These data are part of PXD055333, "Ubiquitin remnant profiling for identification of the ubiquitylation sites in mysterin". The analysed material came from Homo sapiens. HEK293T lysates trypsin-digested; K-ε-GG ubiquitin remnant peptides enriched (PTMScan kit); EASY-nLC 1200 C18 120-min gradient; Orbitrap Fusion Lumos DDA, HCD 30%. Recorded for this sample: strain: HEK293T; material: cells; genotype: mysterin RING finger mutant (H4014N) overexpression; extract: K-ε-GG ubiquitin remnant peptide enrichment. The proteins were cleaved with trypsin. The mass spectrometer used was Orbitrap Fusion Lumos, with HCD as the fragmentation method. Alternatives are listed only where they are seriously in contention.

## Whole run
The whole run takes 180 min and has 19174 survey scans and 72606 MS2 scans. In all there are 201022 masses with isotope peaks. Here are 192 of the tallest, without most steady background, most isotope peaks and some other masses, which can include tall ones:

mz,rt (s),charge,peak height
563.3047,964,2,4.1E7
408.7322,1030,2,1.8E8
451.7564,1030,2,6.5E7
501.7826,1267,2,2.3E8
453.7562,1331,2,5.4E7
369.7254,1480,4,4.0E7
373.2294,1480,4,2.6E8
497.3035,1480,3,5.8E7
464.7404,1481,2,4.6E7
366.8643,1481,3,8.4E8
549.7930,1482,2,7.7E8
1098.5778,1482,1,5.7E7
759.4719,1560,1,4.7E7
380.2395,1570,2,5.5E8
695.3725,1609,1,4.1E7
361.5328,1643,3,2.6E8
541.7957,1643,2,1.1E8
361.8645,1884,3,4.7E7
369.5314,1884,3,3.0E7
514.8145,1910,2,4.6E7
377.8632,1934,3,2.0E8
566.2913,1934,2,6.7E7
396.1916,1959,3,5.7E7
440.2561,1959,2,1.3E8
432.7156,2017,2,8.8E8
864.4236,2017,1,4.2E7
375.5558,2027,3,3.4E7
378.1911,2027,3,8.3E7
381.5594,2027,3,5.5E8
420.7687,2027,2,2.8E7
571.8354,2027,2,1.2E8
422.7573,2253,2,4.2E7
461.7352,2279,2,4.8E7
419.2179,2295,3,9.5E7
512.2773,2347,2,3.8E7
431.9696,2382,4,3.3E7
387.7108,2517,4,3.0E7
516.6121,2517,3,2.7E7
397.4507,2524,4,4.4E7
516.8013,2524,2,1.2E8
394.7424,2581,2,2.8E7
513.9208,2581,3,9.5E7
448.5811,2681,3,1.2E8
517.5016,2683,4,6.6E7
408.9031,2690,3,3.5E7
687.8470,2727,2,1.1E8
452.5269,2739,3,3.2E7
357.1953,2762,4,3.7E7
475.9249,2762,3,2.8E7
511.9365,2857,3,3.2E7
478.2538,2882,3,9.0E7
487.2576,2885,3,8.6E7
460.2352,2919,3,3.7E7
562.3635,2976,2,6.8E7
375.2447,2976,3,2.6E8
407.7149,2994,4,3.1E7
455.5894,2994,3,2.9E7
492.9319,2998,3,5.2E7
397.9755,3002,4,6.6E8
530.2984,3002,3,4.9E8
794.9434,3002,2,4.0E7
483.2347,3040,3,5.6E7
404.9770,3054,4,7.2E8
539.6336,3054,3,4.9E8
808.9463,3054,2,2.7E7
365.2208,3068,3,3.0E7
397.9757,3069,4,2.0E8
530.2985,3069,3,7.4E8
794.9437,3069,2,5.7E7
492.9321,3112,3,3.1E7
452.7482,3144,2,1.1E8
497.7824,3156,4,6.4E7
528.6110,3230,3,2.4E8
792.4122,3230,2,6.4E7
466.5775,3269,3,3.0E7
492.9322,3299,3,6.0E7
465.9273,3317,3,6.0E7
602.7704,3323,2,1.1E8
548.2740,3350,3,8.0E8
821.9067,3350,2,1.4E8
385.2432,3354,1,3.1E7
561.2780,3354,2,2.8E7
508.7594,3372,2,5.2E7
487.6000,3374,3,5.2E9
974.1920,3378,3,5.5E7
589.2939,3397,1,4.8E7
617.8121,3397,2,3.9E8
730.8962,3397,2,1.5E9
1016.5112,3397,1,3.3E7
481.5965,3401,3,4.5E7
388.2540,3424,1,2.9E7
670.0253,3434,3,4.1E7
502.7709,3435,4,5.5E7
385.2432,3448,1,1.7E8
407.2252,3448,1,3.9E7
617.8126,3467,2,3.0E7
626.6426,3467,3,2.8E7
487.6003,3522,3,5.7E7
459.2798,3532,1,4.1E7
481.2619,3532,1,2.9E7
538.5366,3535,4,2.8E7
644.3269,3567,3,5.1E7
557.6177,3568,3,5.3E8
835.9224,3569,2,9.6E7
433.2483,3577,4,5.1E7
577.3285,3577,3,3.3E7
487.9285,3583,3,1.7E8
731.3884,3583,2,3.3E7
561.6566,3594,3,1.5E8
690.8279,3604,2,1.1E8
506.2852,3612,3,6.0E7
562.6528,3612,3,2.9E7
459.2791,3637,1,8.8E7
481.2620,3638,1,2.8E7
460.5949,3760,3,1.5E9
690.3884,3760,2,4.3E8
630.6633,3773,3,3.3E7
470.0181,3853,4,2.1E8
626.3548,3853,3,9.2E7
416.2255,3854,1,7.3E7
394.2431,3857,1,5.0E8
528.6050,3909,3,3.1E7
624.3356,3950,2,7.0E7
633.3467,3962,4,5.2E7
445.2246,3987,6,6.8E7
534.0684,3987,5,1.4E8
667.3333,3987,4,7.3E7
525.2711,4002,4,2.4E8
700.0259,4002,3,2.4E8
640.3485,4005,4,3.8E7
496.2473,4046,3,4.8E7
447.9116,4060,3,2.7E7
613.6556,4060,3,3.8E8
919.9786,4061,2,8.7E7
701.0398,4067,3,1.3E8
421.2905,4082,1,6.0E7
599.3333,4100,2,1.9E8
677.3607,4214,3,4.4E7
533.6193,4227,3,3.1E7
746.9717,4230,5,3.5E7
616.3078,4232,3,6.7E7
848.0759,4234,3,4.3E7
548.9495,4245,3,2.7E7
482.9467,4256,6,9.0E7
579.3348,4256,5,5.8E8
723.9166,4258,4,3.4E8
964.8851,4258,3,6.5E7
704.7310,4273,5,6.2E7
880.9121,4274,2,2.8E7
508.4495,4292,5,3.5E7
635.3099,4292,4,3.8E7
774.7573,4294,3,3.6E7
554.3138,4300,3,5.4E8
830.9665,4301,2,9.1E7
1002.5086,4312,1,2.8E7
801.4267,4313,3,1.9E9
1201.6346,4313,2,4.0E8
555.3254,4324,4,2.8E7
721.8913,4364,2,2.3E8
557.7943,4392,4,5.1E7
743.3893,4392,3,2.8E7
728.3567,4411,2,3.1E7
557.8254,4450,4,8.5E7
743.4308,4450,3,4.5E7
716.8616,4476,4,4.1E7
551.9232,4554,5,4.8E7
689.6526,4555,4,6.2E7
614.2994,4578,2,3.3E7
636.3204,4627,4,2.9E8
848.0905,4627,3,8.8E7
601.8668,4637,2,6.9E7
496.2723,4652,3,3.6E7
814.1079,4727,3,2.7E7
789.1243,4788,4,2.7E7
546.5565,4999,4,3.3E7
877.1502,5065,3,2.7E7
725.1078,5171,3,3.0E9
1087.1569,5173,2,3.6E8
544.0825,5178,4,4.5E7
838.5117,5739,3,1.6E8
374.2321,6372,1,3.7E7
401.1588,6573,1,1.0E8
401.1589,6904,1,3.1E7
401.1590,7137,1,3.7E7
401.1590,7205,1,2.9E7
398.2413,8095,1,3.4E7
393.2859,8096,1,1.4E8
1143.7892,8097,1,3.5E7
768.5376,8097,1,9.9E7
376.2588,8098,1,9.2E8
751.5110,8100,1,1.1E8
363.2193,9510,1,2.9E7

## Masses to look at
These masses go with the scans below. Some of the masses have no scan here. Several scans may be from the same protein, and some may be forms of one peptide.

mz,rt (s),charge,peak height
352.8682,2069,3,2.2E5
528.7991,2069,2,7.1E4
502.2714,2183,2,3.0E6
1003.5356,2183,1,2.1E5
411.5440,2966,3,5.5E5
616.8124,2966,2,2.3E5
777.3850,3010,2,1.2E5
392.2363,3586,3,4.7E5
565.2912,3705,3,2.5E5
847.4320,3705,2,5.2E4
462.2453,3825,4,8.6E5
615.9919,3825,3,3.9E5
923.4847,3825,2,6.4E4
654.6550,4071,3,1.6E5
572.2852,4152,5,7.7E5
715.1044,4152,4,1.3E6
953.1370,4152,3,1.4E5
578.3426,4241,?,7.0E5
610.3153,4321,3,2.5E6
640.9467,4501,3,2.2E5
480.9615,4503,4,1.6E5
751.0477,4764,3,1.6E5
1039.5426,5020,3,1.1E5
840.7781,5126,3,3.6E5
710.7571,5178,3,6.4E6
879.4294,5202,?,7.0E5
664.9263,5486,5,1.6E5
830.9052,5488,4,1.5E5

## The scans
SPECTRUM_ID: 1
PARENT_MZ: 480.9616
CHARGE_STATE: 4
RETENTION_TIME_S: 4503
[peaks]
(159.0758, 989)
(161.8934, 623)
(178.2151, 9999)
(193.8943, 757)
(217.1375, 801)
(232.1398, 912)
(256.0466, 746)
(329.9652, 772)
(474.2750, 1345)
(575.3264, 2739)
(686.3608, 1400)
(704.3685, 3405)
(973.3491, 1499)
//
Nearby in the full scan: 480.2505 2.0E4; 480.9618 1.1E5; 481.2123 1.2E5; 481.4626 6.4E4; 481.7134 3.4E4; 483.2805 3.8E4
Peak annotations: a(2)+ at 159.08 | y(2)+ at 232.14 | y(3)+ at 474.28 | y(4)+ at 575.33 | y(5)-H2O+ at 686.36 | y(5)+ at 704.37 | b(8)+ at 973.35
Call: DAMHEMEEMIETK[+114.0429]GR (strong, 90%)

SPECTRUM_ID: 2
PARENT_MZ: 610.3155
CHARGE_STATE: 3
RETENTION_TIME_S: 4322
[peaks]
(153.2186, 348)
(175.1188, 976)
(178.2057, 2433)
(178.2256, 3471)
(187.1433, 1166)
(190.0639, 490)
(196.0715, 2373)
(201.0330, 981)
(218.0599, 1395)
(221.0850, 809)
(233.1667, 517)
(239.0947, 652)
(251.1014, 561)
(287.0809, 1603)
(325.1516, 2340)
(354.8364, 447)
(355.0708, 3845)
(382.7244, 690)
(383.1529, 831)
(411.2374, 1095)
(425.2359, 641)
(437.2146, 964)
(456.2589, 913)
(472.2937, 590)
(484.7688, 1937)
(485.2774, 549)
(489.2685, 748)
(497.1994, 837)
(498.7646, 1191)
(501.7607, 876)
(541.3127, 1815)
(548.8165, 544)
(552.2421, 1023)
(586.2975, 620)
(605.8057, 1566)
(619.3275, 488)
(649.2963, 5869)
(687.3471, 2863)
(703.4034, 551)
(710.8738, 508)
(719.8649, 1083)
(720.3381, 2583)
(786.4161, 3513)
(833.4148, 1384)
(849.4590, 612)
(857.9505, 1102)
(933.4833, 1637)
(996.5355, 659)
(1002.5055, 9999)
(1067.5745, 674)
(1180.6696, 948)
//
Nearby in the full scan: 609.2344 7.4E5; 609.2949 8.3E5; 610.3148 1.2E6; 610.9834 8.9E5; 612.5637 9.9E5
Peak annotations: y(1)+ at 175.12 | y(5)++ at 325.15 | b(6)++ at 425.24 | y(3)+ at 437.21 | b(7)++ at 498.76 | y(4)+ at 552.24 | y(5)+ at 649.30 | y(6)+ at 720.34 | y(12)-NH3++ at 786.42 | y(7)+ at 833.41 | b(6)+ at 849.46 | b(7)+ at 996.54 | b(9)+ at 1180.67
Call: [-17.0265]-QEK[+114.0429]RPLFLAPDFDR (very strong, 99%)

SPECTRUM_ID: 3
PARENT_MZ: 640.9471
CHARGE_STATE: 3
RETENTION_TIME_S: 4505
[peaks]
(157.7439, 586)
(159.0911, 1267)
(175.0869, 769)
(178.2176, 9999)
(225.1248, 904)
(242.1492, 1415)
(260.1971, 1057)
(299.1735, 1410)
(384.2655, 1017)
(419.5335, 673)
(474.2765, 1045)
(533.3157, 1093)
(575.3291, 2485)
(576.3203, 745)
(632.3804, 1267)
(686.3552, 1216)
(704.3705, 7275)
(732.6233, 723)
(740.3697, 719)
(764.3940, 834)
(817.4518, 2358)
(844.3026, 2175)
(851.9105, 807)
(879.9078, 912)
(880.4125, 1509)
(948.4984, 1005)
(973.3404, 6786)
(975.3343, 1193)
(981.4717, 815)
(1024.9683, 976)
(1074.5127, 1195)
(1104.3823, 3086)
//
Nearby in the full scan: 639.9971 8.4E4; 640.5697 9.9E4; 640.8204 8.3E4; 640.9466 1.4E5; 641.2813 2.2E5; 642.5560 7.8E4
The same neutral mass as scan 1, at another charge and at about the same time. Shared peaks include that scan's b(8)+, y(3)+, y(4)+ and y(5)+.
Peak annotations: y(3)+ at 474.28 | y(4)+ at 575.33 | y(5)-H2O+ at 686.36 | y(5)+ at 704.37 | y(6)+ at 817.45 | b(7)+ at 844.30 | y(7)+ at 948.50 | b(8)+ at 973.34 | b(9)+ at 1104.38
Call: DAMHEMEEMIETK[+114.0429]GR (strong, 90%)

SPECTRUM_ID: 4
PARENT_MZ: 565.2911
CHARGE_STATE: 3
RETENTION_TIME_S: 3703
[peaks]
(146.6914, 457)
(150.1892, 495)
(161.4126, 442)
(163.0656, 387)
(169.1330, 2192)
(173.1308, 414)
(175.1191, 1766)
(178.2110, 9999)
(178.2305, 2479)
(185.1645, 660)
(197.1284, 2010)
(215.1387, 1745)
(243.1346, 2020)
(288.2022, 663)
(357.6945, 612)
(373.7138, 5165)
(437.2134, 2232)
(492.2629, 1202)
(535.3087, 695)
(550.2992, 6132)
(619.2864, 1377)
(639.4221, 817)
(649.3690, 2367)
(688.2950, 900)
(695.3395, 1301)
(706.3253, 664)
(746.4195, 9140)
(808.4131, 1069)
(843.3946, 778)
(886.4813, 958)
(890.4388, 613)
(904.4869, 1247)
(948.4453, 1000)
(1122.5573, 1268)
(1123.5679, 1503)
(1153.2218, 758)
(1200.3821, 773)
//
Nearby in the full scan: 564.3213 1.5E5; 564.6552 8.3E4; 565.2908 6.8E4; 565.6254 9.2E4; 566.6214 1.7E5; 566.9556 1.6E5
Peak annotations: internal-PV-CO at 169.13 | y(1)+ at 175.12 | internal-PV at 197.13 | a(2)+ at 215.14 | b(2)+ at 243.13 | y(6)++ at 373.71 | y(3)+ at 437.21 | y(4)+ at 550.30 | y(5)+ at 649.37 | y(6)+ at 746.42 | y(8)-H2O+ at 886.48 | y(8)+ at 904.49 | b(8)+ at 948.45 | y(10)+ at 1122.56 | y(10)+ isotope at 1123.57
Call: IESK[+114.0429]SMSAPVIFDR (very strong, 99%)

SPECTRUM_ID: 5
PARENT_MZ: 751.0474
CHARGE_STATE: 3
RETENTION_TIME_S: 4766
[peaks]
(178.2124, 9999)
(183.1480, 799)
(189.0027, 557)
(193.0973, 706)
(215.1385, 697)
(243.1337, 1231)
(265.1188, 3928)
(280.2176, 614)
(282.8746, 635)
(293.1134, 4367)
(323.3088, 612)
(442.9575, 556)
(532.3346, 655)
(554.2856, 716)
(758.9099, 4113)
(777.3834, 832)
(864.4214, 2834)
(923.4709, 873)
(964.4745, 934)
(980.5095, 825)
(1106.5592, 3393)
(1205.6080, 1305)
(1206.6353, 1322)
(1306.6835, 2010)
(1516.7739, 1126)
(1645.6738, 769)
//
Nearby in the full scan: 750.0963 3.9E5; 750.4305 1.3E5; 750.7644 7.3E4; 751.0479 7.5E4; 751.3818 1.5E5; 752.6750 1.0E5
Peak annotations: internal-LT at 215.14 | internal-EL at 243.13 | a(2)+ at 265.12 | b(2)+ at 293.11 | y(13)++ at 758.91 | y(7)+ at 777.38 | y(8)+ at 864.42 | y(16)++ at 923.47 | y(9)+ at 1106.56 | y(11)+ at 1306.68
Call: YELEEAPLTVK[+114.0429]SDMSAVVR (strong, 90%)

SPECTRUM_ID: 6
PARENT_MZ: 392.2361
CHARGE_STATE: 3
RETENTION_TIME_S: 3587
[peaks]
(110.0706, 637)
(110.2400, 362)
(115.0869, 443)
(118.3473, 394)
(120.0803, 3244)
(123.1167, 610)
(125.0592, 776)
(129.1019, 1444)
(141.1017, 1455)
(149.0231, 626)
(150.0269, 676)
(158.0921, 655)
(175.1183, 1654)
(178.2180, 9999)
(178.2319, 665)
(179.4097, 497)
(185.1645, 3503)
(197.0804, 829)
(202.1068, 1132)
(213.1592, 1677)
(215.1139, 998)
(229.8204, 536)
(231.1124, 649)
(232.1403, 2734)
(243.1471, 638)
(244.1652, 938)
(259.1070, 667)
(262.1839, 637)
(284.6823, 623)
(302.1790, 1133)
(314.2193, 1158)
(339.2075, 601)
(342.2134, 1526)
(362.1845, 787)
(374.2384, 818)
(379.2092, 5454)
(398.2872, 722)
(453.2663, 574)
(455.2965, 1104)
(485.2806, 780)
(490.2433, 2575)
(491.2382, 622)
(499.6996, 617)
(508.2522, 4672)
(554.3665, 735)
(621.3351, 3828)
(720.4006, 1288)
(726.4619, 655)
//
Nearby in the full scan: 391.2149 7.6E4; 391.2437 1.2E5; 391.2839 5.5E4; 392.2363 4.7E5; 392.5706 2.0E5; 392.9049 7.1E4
Peak annotations: Imm-F at 120.08 | y(1)-NH3+ at 158.09 | y(1)+ at 175.12 | a(2)+ at 185.16 | b(2)+ at 213.16 | y(2)-NH3+ at 215.11 | y(2)+ at 232.14 | internal-VK[+114.0429]-CO at 314.22 | internal-VK[+114.0429] at 342.21 | y(3)-NH3+ at 362.18 | y(3)+ at 379.21 | b(3)+ at 455.30 | y(4)-H2O+ at 490.24 | y(4)+ at 508.25 | b(4)+ at 554.37 | y(5)+ at 621.34 | y(6)+ at 720.40
Call: LVK[+114.0429]VLEFGR (very strong, 99%)

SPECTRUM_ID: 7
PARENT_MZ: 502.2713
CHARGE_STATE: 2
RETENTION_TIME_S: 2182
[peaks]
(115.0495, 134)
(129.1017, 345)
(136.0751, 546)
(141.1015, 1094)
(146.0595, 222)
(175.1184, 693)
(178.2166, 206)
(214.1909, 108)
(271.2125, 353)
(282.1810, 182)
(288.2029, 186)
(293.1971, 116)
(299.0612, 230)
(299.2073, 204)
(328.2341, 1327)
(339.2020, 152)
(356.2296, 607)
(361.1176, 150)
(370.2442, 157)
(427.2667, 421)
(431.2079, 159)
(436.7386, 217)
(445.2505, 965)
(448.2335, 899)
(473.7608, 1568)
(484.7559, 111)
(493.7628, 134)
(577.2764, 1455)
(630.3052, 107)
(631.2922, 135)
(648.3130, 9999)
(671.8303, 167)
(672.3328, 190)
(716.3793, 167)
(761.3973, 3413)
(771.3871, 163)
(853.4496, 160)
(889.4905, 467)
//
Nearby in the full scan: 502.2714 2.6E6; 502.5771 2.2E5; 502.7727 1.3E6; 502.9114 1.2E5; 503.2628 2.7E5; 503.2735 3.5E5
Peak annotations: y(1)+ at 175.12 | y(2)+ at 288.20 | a(2)+ at 328.23 | b(2)-NH3+ at 339.20 | b(2)+ at 356.23 | internal-AEC[+57.0215] at 361.12 | b(3)+ at 427.27 | y(3)-NH3+ at 431.21 | y(3)+ at 448.23 | precursor-NH3++ at 493.76 | y(4)+ at 577.28 | y(5)-H2O+ at 630.31 | y(5)-NH3+ at 631.29 | y(5)+ at 648.31 | y(6)+ at 761.40
Call: K[+114.0429]LAEC[+57.0215]IR (very strong, 99%)

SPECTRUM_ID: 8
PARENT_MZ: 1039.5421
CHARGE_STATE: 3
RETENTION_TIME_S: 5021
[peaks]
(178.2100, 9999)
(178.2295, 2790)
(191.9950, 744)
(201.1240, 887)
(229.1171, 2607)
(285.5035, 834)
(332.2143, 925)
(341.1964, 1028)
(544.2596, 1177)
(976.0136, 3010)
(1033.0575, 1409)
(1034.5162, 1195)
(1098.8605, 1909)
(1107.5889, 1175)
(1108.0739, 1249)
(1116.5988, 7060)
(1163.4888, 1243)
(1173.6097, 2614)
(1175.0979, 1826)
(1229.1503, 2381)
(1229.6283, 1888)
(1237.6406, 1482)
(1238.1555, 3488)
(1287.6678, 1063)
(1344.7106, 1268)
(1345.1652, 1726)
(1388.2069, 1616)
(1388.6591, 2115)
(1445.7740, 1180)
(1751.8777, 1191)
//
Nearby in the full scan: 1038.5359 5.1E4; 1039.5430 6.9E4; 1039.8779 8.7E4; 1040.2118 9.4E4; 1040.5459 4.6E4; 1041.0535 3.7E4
Peak annotations: a(2)+ at 201.12 | b(2)+ at 229.12 | b(5)+ at 544.26 | y(17)++ at 976.01 | y(20)-H2O++ at 1107.59 | y(20)-NH3++ at 1108.07 | y(20)++ at 1116.60 | y(21)++ at 1173.61 | y(22)-NH3++ at 1229.15 | y(22)++ at 1237.64 | b(24)-NH3++ at 1287.67 | y(24)++ at 1344.71 | y(25)++ at 1388.21
Call: VELSDVQNPAISITENVLHFKAQGHGAK[+114.0429] (weak, 45%) / VELSDVQNPAISITENVLHFK[+114.0429]AQGHGAK (weak, 40%)

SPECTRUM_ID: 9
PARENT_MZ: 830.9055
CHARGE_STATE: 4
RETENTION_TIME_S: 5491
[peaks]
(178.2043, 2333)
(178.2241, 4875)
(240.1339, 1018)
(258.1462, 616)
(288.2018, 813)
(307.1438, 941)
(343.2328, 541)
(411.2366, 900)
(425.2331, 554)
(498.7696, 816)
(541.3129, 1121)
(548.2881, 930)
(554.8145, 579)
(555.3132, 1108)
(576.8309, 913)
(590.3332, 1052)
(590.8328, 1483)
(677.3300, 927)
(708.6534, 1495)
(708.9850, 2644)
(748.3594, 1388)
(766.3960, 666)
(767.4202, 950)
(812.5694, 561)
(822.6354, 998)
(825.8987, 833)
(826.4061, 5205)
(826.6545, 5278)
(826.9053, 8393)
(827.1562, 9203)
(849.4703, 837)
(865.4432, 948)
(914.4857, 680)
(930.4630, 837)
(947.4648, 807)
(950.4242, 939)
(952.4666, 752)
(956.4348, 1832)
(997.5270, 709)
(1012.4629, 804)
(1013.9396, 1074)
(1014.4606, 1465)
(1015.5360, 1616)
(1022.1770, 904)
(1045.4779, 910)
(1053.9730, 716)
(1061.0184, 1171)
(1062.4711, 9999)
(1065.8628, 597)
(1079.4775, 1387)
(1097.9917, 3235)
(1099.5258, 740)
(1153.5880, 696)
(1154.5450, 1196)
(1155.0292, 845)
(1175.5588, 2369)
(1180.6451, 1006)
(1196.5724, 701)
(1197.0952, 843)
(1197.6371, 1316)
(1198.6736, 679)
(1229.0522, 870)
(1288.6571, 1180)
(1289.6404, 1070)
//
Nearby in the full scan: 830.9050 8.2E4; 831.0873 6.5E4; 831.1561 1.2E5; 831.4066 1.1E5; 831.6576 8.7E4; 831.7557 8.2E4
Peak annotations: y(2)+ at 288.20 | b(6)-NH3++ at 425.23 | b(7)-NH3++ at 498.77 | y(4)+ at 548.29 | b(8)-H2O++ at 554.81 | b(8)-NH3++ at 555.31 | b(9)-H2O++ at 590.33 | b(9)-NH3++ at 590.83 | y(5)+ at 677.33 | y(17)+++ at 708.65 | y(17)+++ isotope at 708.99 | y(6)+ at 748.36 | precursor-H2O++++ at 826.41 | precursor-NH3++++ at 826.65 | precursor-NH3++++ isotope at 826.91 | precursor-NH3++++ 2nd isotope at 827.16 | b(6)-NH3+ at 849.47 | b(14)++ at 914.49 | y(8)+ at 950.42 | y(15)++ at 956.43 | y(16)++ at 1013.94 | y(17)-NH3++ at 1053.97 | y(17)++ at 1062.47 | y(9)+ at 1079.48 | y(18)++ at 1097.99 | y(19)++ at 1154.55 | b(9)-NH3+ at 1180.65
Call: QEK[+114.0429]RPLFLAPDFDRWLDESDAEMELR (strong, 90%)

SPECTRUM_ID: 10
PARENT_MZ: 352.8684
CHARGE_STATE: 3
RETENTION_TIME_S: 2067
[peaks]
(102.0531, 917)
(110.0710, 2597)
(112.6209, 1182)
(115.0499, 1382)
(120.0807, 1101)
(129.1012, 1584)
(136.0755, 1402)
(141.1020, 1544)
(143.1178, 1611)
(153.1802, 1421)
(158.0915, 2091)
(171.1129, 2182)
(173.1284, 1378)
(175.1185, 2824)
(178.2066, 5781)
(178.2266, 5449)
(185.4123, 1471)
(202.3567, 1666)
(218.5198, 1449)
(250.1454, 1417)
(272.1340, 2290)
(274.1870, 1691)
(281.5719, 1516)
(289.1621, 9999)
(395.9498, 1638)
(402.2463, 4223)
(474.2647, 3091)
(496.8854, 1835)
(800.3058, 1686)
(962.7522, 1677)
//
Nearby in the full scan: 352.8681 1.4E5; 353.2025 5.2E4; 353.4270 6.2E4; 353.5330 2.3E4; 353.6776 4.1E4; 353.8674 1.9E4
Peak annotations: a(2)+ at 143.12 | y(1)-NH3+ at 158.09 | b(2)+ at 171.11 | y(1)+ at 175.12 | y(3)-NH3+ at 272.13 | y(3)+ at 289.16 | y(4)+ at 402.25
Call: LGAGNK[+114.0429]IGGR (strong, 90%)

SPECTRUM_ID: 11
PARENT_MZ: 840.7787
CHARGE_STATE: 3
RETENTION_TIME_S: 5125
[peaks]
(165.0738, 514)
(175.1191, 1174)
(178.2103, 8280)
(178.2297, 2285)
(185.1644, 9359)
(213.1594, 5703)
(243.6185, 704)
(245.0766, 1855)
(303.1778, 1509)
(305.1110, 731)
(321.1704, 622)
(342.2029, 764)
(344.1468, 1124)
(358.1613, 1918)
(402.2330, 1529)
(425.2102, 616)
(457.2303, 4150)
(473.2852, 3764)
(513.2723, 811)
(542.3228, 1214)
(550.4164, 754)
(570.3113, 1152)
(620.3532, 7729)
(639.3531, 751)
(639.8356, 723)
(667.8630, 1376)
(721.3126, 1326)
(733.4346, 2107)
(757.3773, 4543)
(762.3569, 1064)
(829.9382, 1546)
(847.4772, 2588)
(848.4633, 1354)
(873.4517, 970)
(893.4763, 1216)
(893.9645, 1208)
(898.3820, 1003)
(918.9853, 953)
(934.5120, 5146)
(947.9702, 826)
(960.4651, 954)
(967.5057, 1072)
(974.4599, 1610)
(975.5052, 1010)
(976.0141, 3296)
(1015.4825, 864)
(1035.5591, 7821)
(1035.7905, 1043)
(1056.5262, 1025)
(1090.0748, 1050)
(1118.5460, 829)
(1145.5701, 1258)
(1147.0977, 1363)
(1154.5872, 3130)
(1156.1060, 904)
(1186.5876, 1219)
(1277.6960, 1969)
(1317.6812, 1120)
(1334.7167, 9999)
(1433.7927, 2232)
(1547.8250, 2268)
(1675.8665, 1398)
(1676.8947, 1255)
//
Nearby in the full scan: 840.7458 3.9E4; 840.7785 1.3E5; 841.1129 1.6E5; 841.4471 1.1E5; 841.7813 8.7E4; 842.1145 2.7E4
Peak annotations: y(1)+ at 175.12 | a(2)+ at 185.16 | b(2)+ at 213.16 | internal-ED at 245.08 | y(2)+ at 303.18 | b(3)+ at 342.20 | internal-VED at 344.15 | internal-EDI at 358.16 | b(4)+ at 457.23 | y(4)+ at 473.29 | a(5)+ at 542.32 | b(5)+ at 570.31 | y(5)+ at 620.35 | y(10)++ at 639.35 | y(11)++ at 667.86 | y(6)+ at 733.43 | y(14)-NH3++ at 829.94 | y(7)+ at 847.48 | y(15)-H2O++ at 893.48 | y(15)-NH3++ at 893.96 | y(8)+ at 934.51 | y(16)-NH3++ at 967.51 | y(16)++ at 976.01 | y(9)+ at 1035.56 | y(18)++ at 1090.07 | y(19)-H2O++ at 1145.57 | y(19)++ at 1154.59 | y(10)+ at 1277.70 | y(11)-NH3+ at 1317.68 | y(11)+ at 1334.72 | y(12)+ at 1433.79 | y(13)+ at 1547.83
Call: LVEDIFQQNVGK[+114.0429]TSNIFGLQR (very strong, 99%)

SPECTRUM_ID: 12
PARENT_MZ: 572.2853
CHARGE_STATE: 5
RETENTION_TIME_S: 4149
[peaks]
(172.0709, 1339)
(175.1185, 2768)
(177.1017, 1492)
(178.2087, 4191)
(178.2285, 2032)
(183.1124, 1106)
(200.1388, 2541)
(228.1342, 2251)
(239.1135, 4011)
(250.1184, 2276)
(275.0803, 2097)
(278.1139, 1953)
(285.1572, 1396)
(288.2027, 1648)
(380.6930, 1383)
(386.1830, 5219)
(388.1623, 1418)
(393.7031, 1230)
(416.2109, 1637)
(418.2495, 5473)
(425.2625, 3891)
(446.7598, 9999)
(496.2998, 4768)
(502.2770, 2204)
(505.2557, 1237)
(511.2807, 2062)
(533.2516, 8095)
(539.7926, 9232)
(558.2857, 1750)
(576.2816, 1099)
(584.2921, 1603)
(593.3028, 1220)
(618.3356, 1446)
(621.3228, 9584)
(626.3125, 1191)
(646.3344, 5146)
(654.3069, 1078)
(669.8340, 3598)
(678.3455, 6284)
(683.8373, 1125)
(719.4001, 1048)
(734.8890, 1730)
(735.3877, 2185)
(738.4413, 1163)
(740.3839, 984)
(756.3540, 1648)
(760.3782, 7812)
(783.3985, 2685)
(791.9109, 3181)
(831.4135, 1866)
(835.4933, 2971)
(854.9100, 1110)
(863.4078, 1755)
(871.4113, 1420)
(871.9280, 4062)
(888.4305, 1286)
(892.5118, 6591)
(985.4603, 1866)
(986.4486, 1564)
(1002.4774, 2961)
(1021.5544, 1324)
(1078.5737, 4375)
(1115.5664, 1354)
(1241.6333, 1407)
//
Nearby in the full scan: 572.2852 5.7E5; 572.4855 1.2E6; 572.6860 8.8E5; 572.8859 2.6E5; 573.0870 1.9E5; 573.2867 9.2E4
Peak annotations: internal-GN at 172.07 | y(1)+ at 175.12 | internal-LN-CO at 200.14 | internal-LN at 228.13 | b(2)+ at 239.11 | internal-NY-CO at 250.12 | internal-C[+57.0215]N at 275.08 | internal-NY at 278.11 | internal-GNL at 285.16 | y(2)+ at 288.20 | b(6)++ at 380.69 | b(3)+ at 386.18 | internal-NLC[+57.0215] at 388.16 | b(7)++ at 416.21 | y(6)++ at 418.25 | y(3)+ at 425.26 | y(7)++ at 446.76 | y(4)+ at 496.30 | y(8)-H2O++ at 502.28 | a(4)+ at 505.26 | y(8)++ at 511.28 | b(4)+ at 533.25 | y(9)++ at 539.79 | b(10)++ at 558.29 | a(5)+ at 618.34 | y(10)++ at 621.32 | b(5)+ at 646.33 | y(11)-NH3++ at 669.83 | y(11)++ at 678.35 | y(12)++ at 734.89 | y(12)++ isotope at 735.39 | y(5)+ at 738.44 | b(6)+ at 760.38 | y(13)-NH3++ at 783.40 | y(13)++ at 791.91 | b(7)+ at 831.41 | y(6)+ at 835.49 | y(14)-NH3++ at 863.41 | b(8)-NH3+ at 871.41 | y(14)++ at 871.93 | b(8)+ at 888.43 | y(7)+ at 892.51 | b(9)-NH3+ at 985.46 | b(9)+ at 1002.48 | y(8)+ at 1021.55 | y(9)+ at 1078.57 | b(10)+ at 1115.57 | y(10)+ at 1241.63
Call: THFFLNAGNLC[+57.0215]NLNYGEGPK[+114.0429]AHIR (very strong, 99%)

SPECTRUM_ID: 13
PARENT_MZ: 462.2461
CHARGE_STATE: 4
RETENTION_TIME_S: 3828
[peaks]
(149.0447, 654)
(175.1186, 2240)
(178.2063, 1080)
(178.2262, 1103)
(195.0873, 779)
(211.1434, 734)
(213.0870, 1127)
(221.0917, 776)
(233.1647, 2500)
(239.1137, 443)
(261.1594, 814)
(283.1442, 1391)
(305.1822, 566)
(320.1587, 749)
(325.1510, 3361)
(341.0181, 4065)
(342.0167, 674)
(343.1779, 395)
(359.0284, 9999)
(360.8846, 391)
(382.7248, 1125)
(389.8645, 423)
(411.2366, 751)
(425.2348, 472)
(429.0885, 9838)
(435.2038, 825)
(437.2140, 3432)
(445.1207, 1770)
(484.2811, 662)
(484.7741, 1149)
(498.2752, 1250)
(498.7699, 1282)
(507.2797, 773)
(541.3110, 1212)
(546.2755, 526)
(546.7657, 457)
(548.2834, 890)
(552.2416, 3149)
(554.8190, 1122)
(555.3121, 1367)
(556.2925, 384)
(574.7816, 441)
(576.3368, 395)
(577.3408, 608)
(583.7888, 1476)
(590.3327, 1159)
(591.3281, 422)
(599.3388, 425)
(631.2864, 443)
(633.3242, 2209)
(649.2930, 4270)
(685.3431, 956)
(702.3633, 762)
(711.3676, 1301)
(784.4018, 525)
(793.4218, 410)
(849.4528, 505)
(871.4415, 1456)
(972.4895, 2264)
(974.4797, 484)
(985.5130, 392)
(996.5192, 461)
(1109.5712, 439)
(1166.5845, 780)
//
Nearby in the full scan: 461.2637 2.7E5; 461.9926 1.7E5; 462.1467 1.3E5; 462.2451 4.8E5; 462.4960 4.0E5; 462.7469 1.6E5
Compared with scan 2, the neutral mass is about 17.03 Da heavier. The peaks in common include that scan's y(1)+, y(3)+, y(4)+, y(5)+ and y(5)++. Shifted by that mass, divided by the ion's charge: that scan's b(7)++ to 507.28.
Peak annotations: y(1)+ at 175.12 | y(5)++ at 325.15 | b(6)-NH3++ at 425.23 | y(3)+ at 437.21 | b(7)-H2O++ at 498.28 | b(7)-NH3++ at 498.77 | b(7)++ at 507.28 | y(4)+ at 552.24 | b(8)-H2O++ at 554.82 | b(8)-NH3++ at 555.31 | b(9)-H2O++ at 590.33 | b(9)++ at 599.34 | y(5)-H2O+ at 631.29 | y(5)+ at 649.29 | b(6)-NH3+ at 849.45 | b(7)-NH3+ at 996.52
Call: QEK[+114.0429]RPLFLAPDFDR (strong, 90%)

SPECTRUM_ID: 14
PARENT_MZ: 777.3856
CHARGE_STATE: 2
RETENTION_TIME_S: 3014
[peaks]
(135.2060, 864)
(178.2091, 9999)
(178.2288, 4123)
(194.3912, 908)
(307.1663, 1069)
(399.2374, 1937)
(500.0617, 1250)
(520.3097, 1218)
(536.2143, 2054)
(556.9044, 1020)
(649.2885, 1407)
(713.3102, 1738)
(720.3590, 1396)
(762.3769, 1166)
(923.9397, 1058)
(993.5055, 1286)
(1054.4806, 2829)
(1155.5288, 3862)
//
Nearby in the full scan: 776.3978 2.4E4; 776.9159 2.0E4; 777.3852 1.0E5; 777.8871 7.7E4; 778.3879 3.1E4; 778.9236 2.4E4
Peak annotations: b(3)+ at 399.24 | y(4)+ at 536.21 | y(5)+ at 649.29 | y(6)+ at 762.38 | y(8)+ at 1054.48 | y(9)+ at 1155.53
Call: VGK[+114.0429]TYELLNC[+57.0215]DK (strong, 90%)

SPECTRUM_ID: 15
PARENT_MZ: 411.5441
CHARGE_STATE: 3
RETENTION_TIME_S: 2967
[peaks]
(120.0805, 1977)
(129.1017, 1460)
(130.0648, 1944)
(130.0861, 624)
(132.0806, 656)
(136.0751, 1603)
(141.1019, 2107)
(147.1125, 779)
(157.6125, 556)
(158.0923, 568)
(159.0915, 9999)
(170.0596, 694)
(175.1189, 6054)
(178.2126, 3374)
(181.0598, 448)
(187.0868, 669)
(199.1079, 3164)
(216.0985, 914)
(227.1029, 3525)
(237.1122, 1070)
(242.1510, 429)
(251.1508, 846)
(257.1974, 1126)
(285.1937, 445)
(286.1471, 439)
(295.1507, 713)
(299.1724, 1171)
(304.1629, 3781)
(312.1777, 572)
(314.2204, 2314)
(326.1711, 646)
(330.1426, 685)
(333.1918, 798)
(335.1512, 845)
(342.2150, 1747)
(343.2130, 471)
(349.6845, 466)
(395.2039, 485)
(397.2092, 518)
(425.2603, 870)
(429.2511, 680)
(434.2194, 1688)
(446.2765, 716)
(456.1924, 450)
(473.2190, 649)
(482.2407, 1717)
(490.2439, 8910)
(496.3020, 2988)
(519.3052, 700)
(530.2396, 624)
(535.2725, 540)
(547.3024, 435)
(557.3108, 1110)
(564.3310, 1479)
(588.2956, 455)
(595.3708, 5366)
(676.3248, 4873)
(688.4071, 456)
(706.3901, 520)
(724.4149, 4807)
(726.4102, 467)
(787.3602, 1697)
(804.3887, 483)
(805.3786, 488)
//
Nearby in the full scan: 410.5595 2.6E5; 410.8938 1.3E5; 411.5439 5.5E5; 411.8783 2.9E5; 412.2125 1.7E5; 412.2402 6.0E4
Peak annotations: y(1)-NH3+ at 158.09 | Imm-W at 159.09 | y(1)+ at 175.12 | internal-SQ at 216.10 | y(3)-NH3++ at 237.11 | y(2)-H2O+ at 286.15 | y(2)+ at 304.16 | a(2)+ at 314.22 | b(2)+ at 342.22 | b(3)+ at 429.25 | y(3)-NH3+ at 473.22 | y(3)+ at 490.24 | b(4)+ at 557.31 | y(4)+ at 676.32 | y(5)-NH3+ at 787.36 | y(5)+ at 804.39
Call: K[+114.0429]VSQWWER (very strong, 99%)

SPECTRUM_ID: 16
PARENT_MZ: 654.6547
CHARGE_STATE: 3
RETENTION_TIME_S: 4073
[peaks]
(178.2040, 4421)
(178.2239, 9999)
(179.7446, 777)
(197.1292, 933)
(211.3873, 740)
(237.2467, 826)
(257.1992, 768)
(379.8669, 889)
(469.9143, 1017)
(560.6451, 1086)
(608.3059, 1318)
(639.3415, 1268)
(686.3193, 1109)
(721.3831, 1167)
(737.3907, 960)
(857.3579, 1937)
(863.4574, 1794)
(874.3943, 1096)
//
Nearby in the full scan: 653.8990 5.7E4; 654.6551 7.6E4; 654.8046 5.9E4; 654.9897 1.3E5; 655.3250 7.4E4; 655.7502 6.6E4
Peak annotations: y(5)+ at 608.31 | y(6)+ at 721.38 | b(6)+ at 857.36 | y(8)+ at 863.46
Call: FEHQEWK[+114.0429]AAIEAFNK (strong, 90%)

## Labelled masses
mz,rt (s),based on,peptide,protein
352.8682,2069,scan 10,LGAGNK[+114.0429]IGGR,EMG1
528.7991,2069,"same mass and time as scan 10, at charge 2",LGAGNK[+114.0429]IGGR,EMG1
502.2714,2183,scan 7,K[+114.0429]LAEC[+57.0215]IR,SAMM50
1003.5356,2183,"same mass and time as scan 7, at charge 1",K[+114.0429]LAEC[+57.0215]IR,SAMM50
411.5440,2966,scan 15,K[+114.0429]VSQWWER,HACD3
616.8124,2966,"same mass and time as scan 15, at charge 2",K[+114.0429]VSQWWER,HACD3
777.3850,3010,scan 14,VGK[+114.0429]TYELLNC[+57.0215]DK,EMG1
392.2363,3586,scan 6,LVK[+114.0429]VLEFGR,NOP14
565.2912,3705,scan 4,IESK[+114.0429]SMSAPVIFDR,SNX2
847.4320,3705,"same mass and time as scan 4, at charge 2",IESK[+114.0429]SMSAPVIFDR,SNX2
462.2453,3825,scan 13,QEK[+114.0429]RPLFLAPDFDR,HACD3
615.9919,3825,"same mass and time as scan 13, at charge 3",QEK[+114.0429]RPLFLAPDFDR,HACD3
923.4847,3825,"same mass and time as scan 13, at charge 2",QEK[+114.0429]RPLFLAPDFDR,HACD3
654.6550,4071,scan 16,FEHQEWK[+114.0429]AAIEAFNK,SRP68
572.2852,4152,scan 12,THFFLNAGNLC[+57.0215]NLNYGEGPK[+114.0429]AHIR,SAMM50
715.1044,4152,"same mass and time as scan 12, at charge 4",THFFLNAGNLC[+57.0215]NLNYGEGPK[+114.0429]AHIR,SAMM50
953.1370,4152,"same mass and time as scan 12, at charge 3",THFFLNAGNLC[+57.0215]NLNYGEGPK[+114.0429]AHIR,SAMM50
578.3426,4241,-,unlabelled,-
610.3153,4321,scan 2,[-17.0265]-QEK[+114.0429]RPLFLAPDFDR,HACD3
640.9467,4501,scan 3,DAMHEMEEMIETK[+114.0429]GR,NOP14
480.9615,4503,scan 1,DAMHEMEEMIETK[+114.0429]GR,NOP14
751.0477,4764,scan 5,YELEEAPLTVK[+114.0429]SDMSAVVR,DVL1
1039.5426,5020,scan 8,VELSDVQNPAISITENVLHFKAQGHGAK[+114.0429] (site uncertain),HACD3
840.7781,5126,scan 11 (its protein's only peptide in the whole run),LVEDIFQQNVGK[+114.0429]TSNIFGLQR,PHF8 (rests on one peptide)
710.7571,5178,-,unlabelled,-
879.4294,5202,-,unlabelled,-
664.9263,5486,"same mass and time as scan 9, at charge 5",QEK[+114.0429]RPLFLAPDFDRWLDESDAEMELR,HACD3
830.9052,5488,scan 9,QEK[+114.0429]RPLFLAPDFDRWLDESDAEMELR,HACD3

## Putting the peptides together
- Scans 1, 3 and 6: 2 peptides of Nucleolar protein 14 (NOP14, P78316). These scans cover residues 523-537 and 770-778 of its 857 residues.
- Scans 2, 8, 9, 13 and 15: 4 peptides of Very-long-chain (3R)-3-hydroxyacyl-CoA dehydratase 3 (HACD3, Q9P035). These scans cover residues 23-50, 85-92 and 96-121 of its 362 residues.
- Scans 7 and 12: 2 peptides of Sorting and assembly machinery component 50 homolog (SAMM50, Q9Y512). These scans cover residues 393-423 of its 469 residues.
- Scans 10 and 14: 2 peptides of Ribosomal RNA small subunit methyltransferase NEP1 (EMG1, Q92979). These scans cover residues 32-41 and 57-68 of its 244 residues.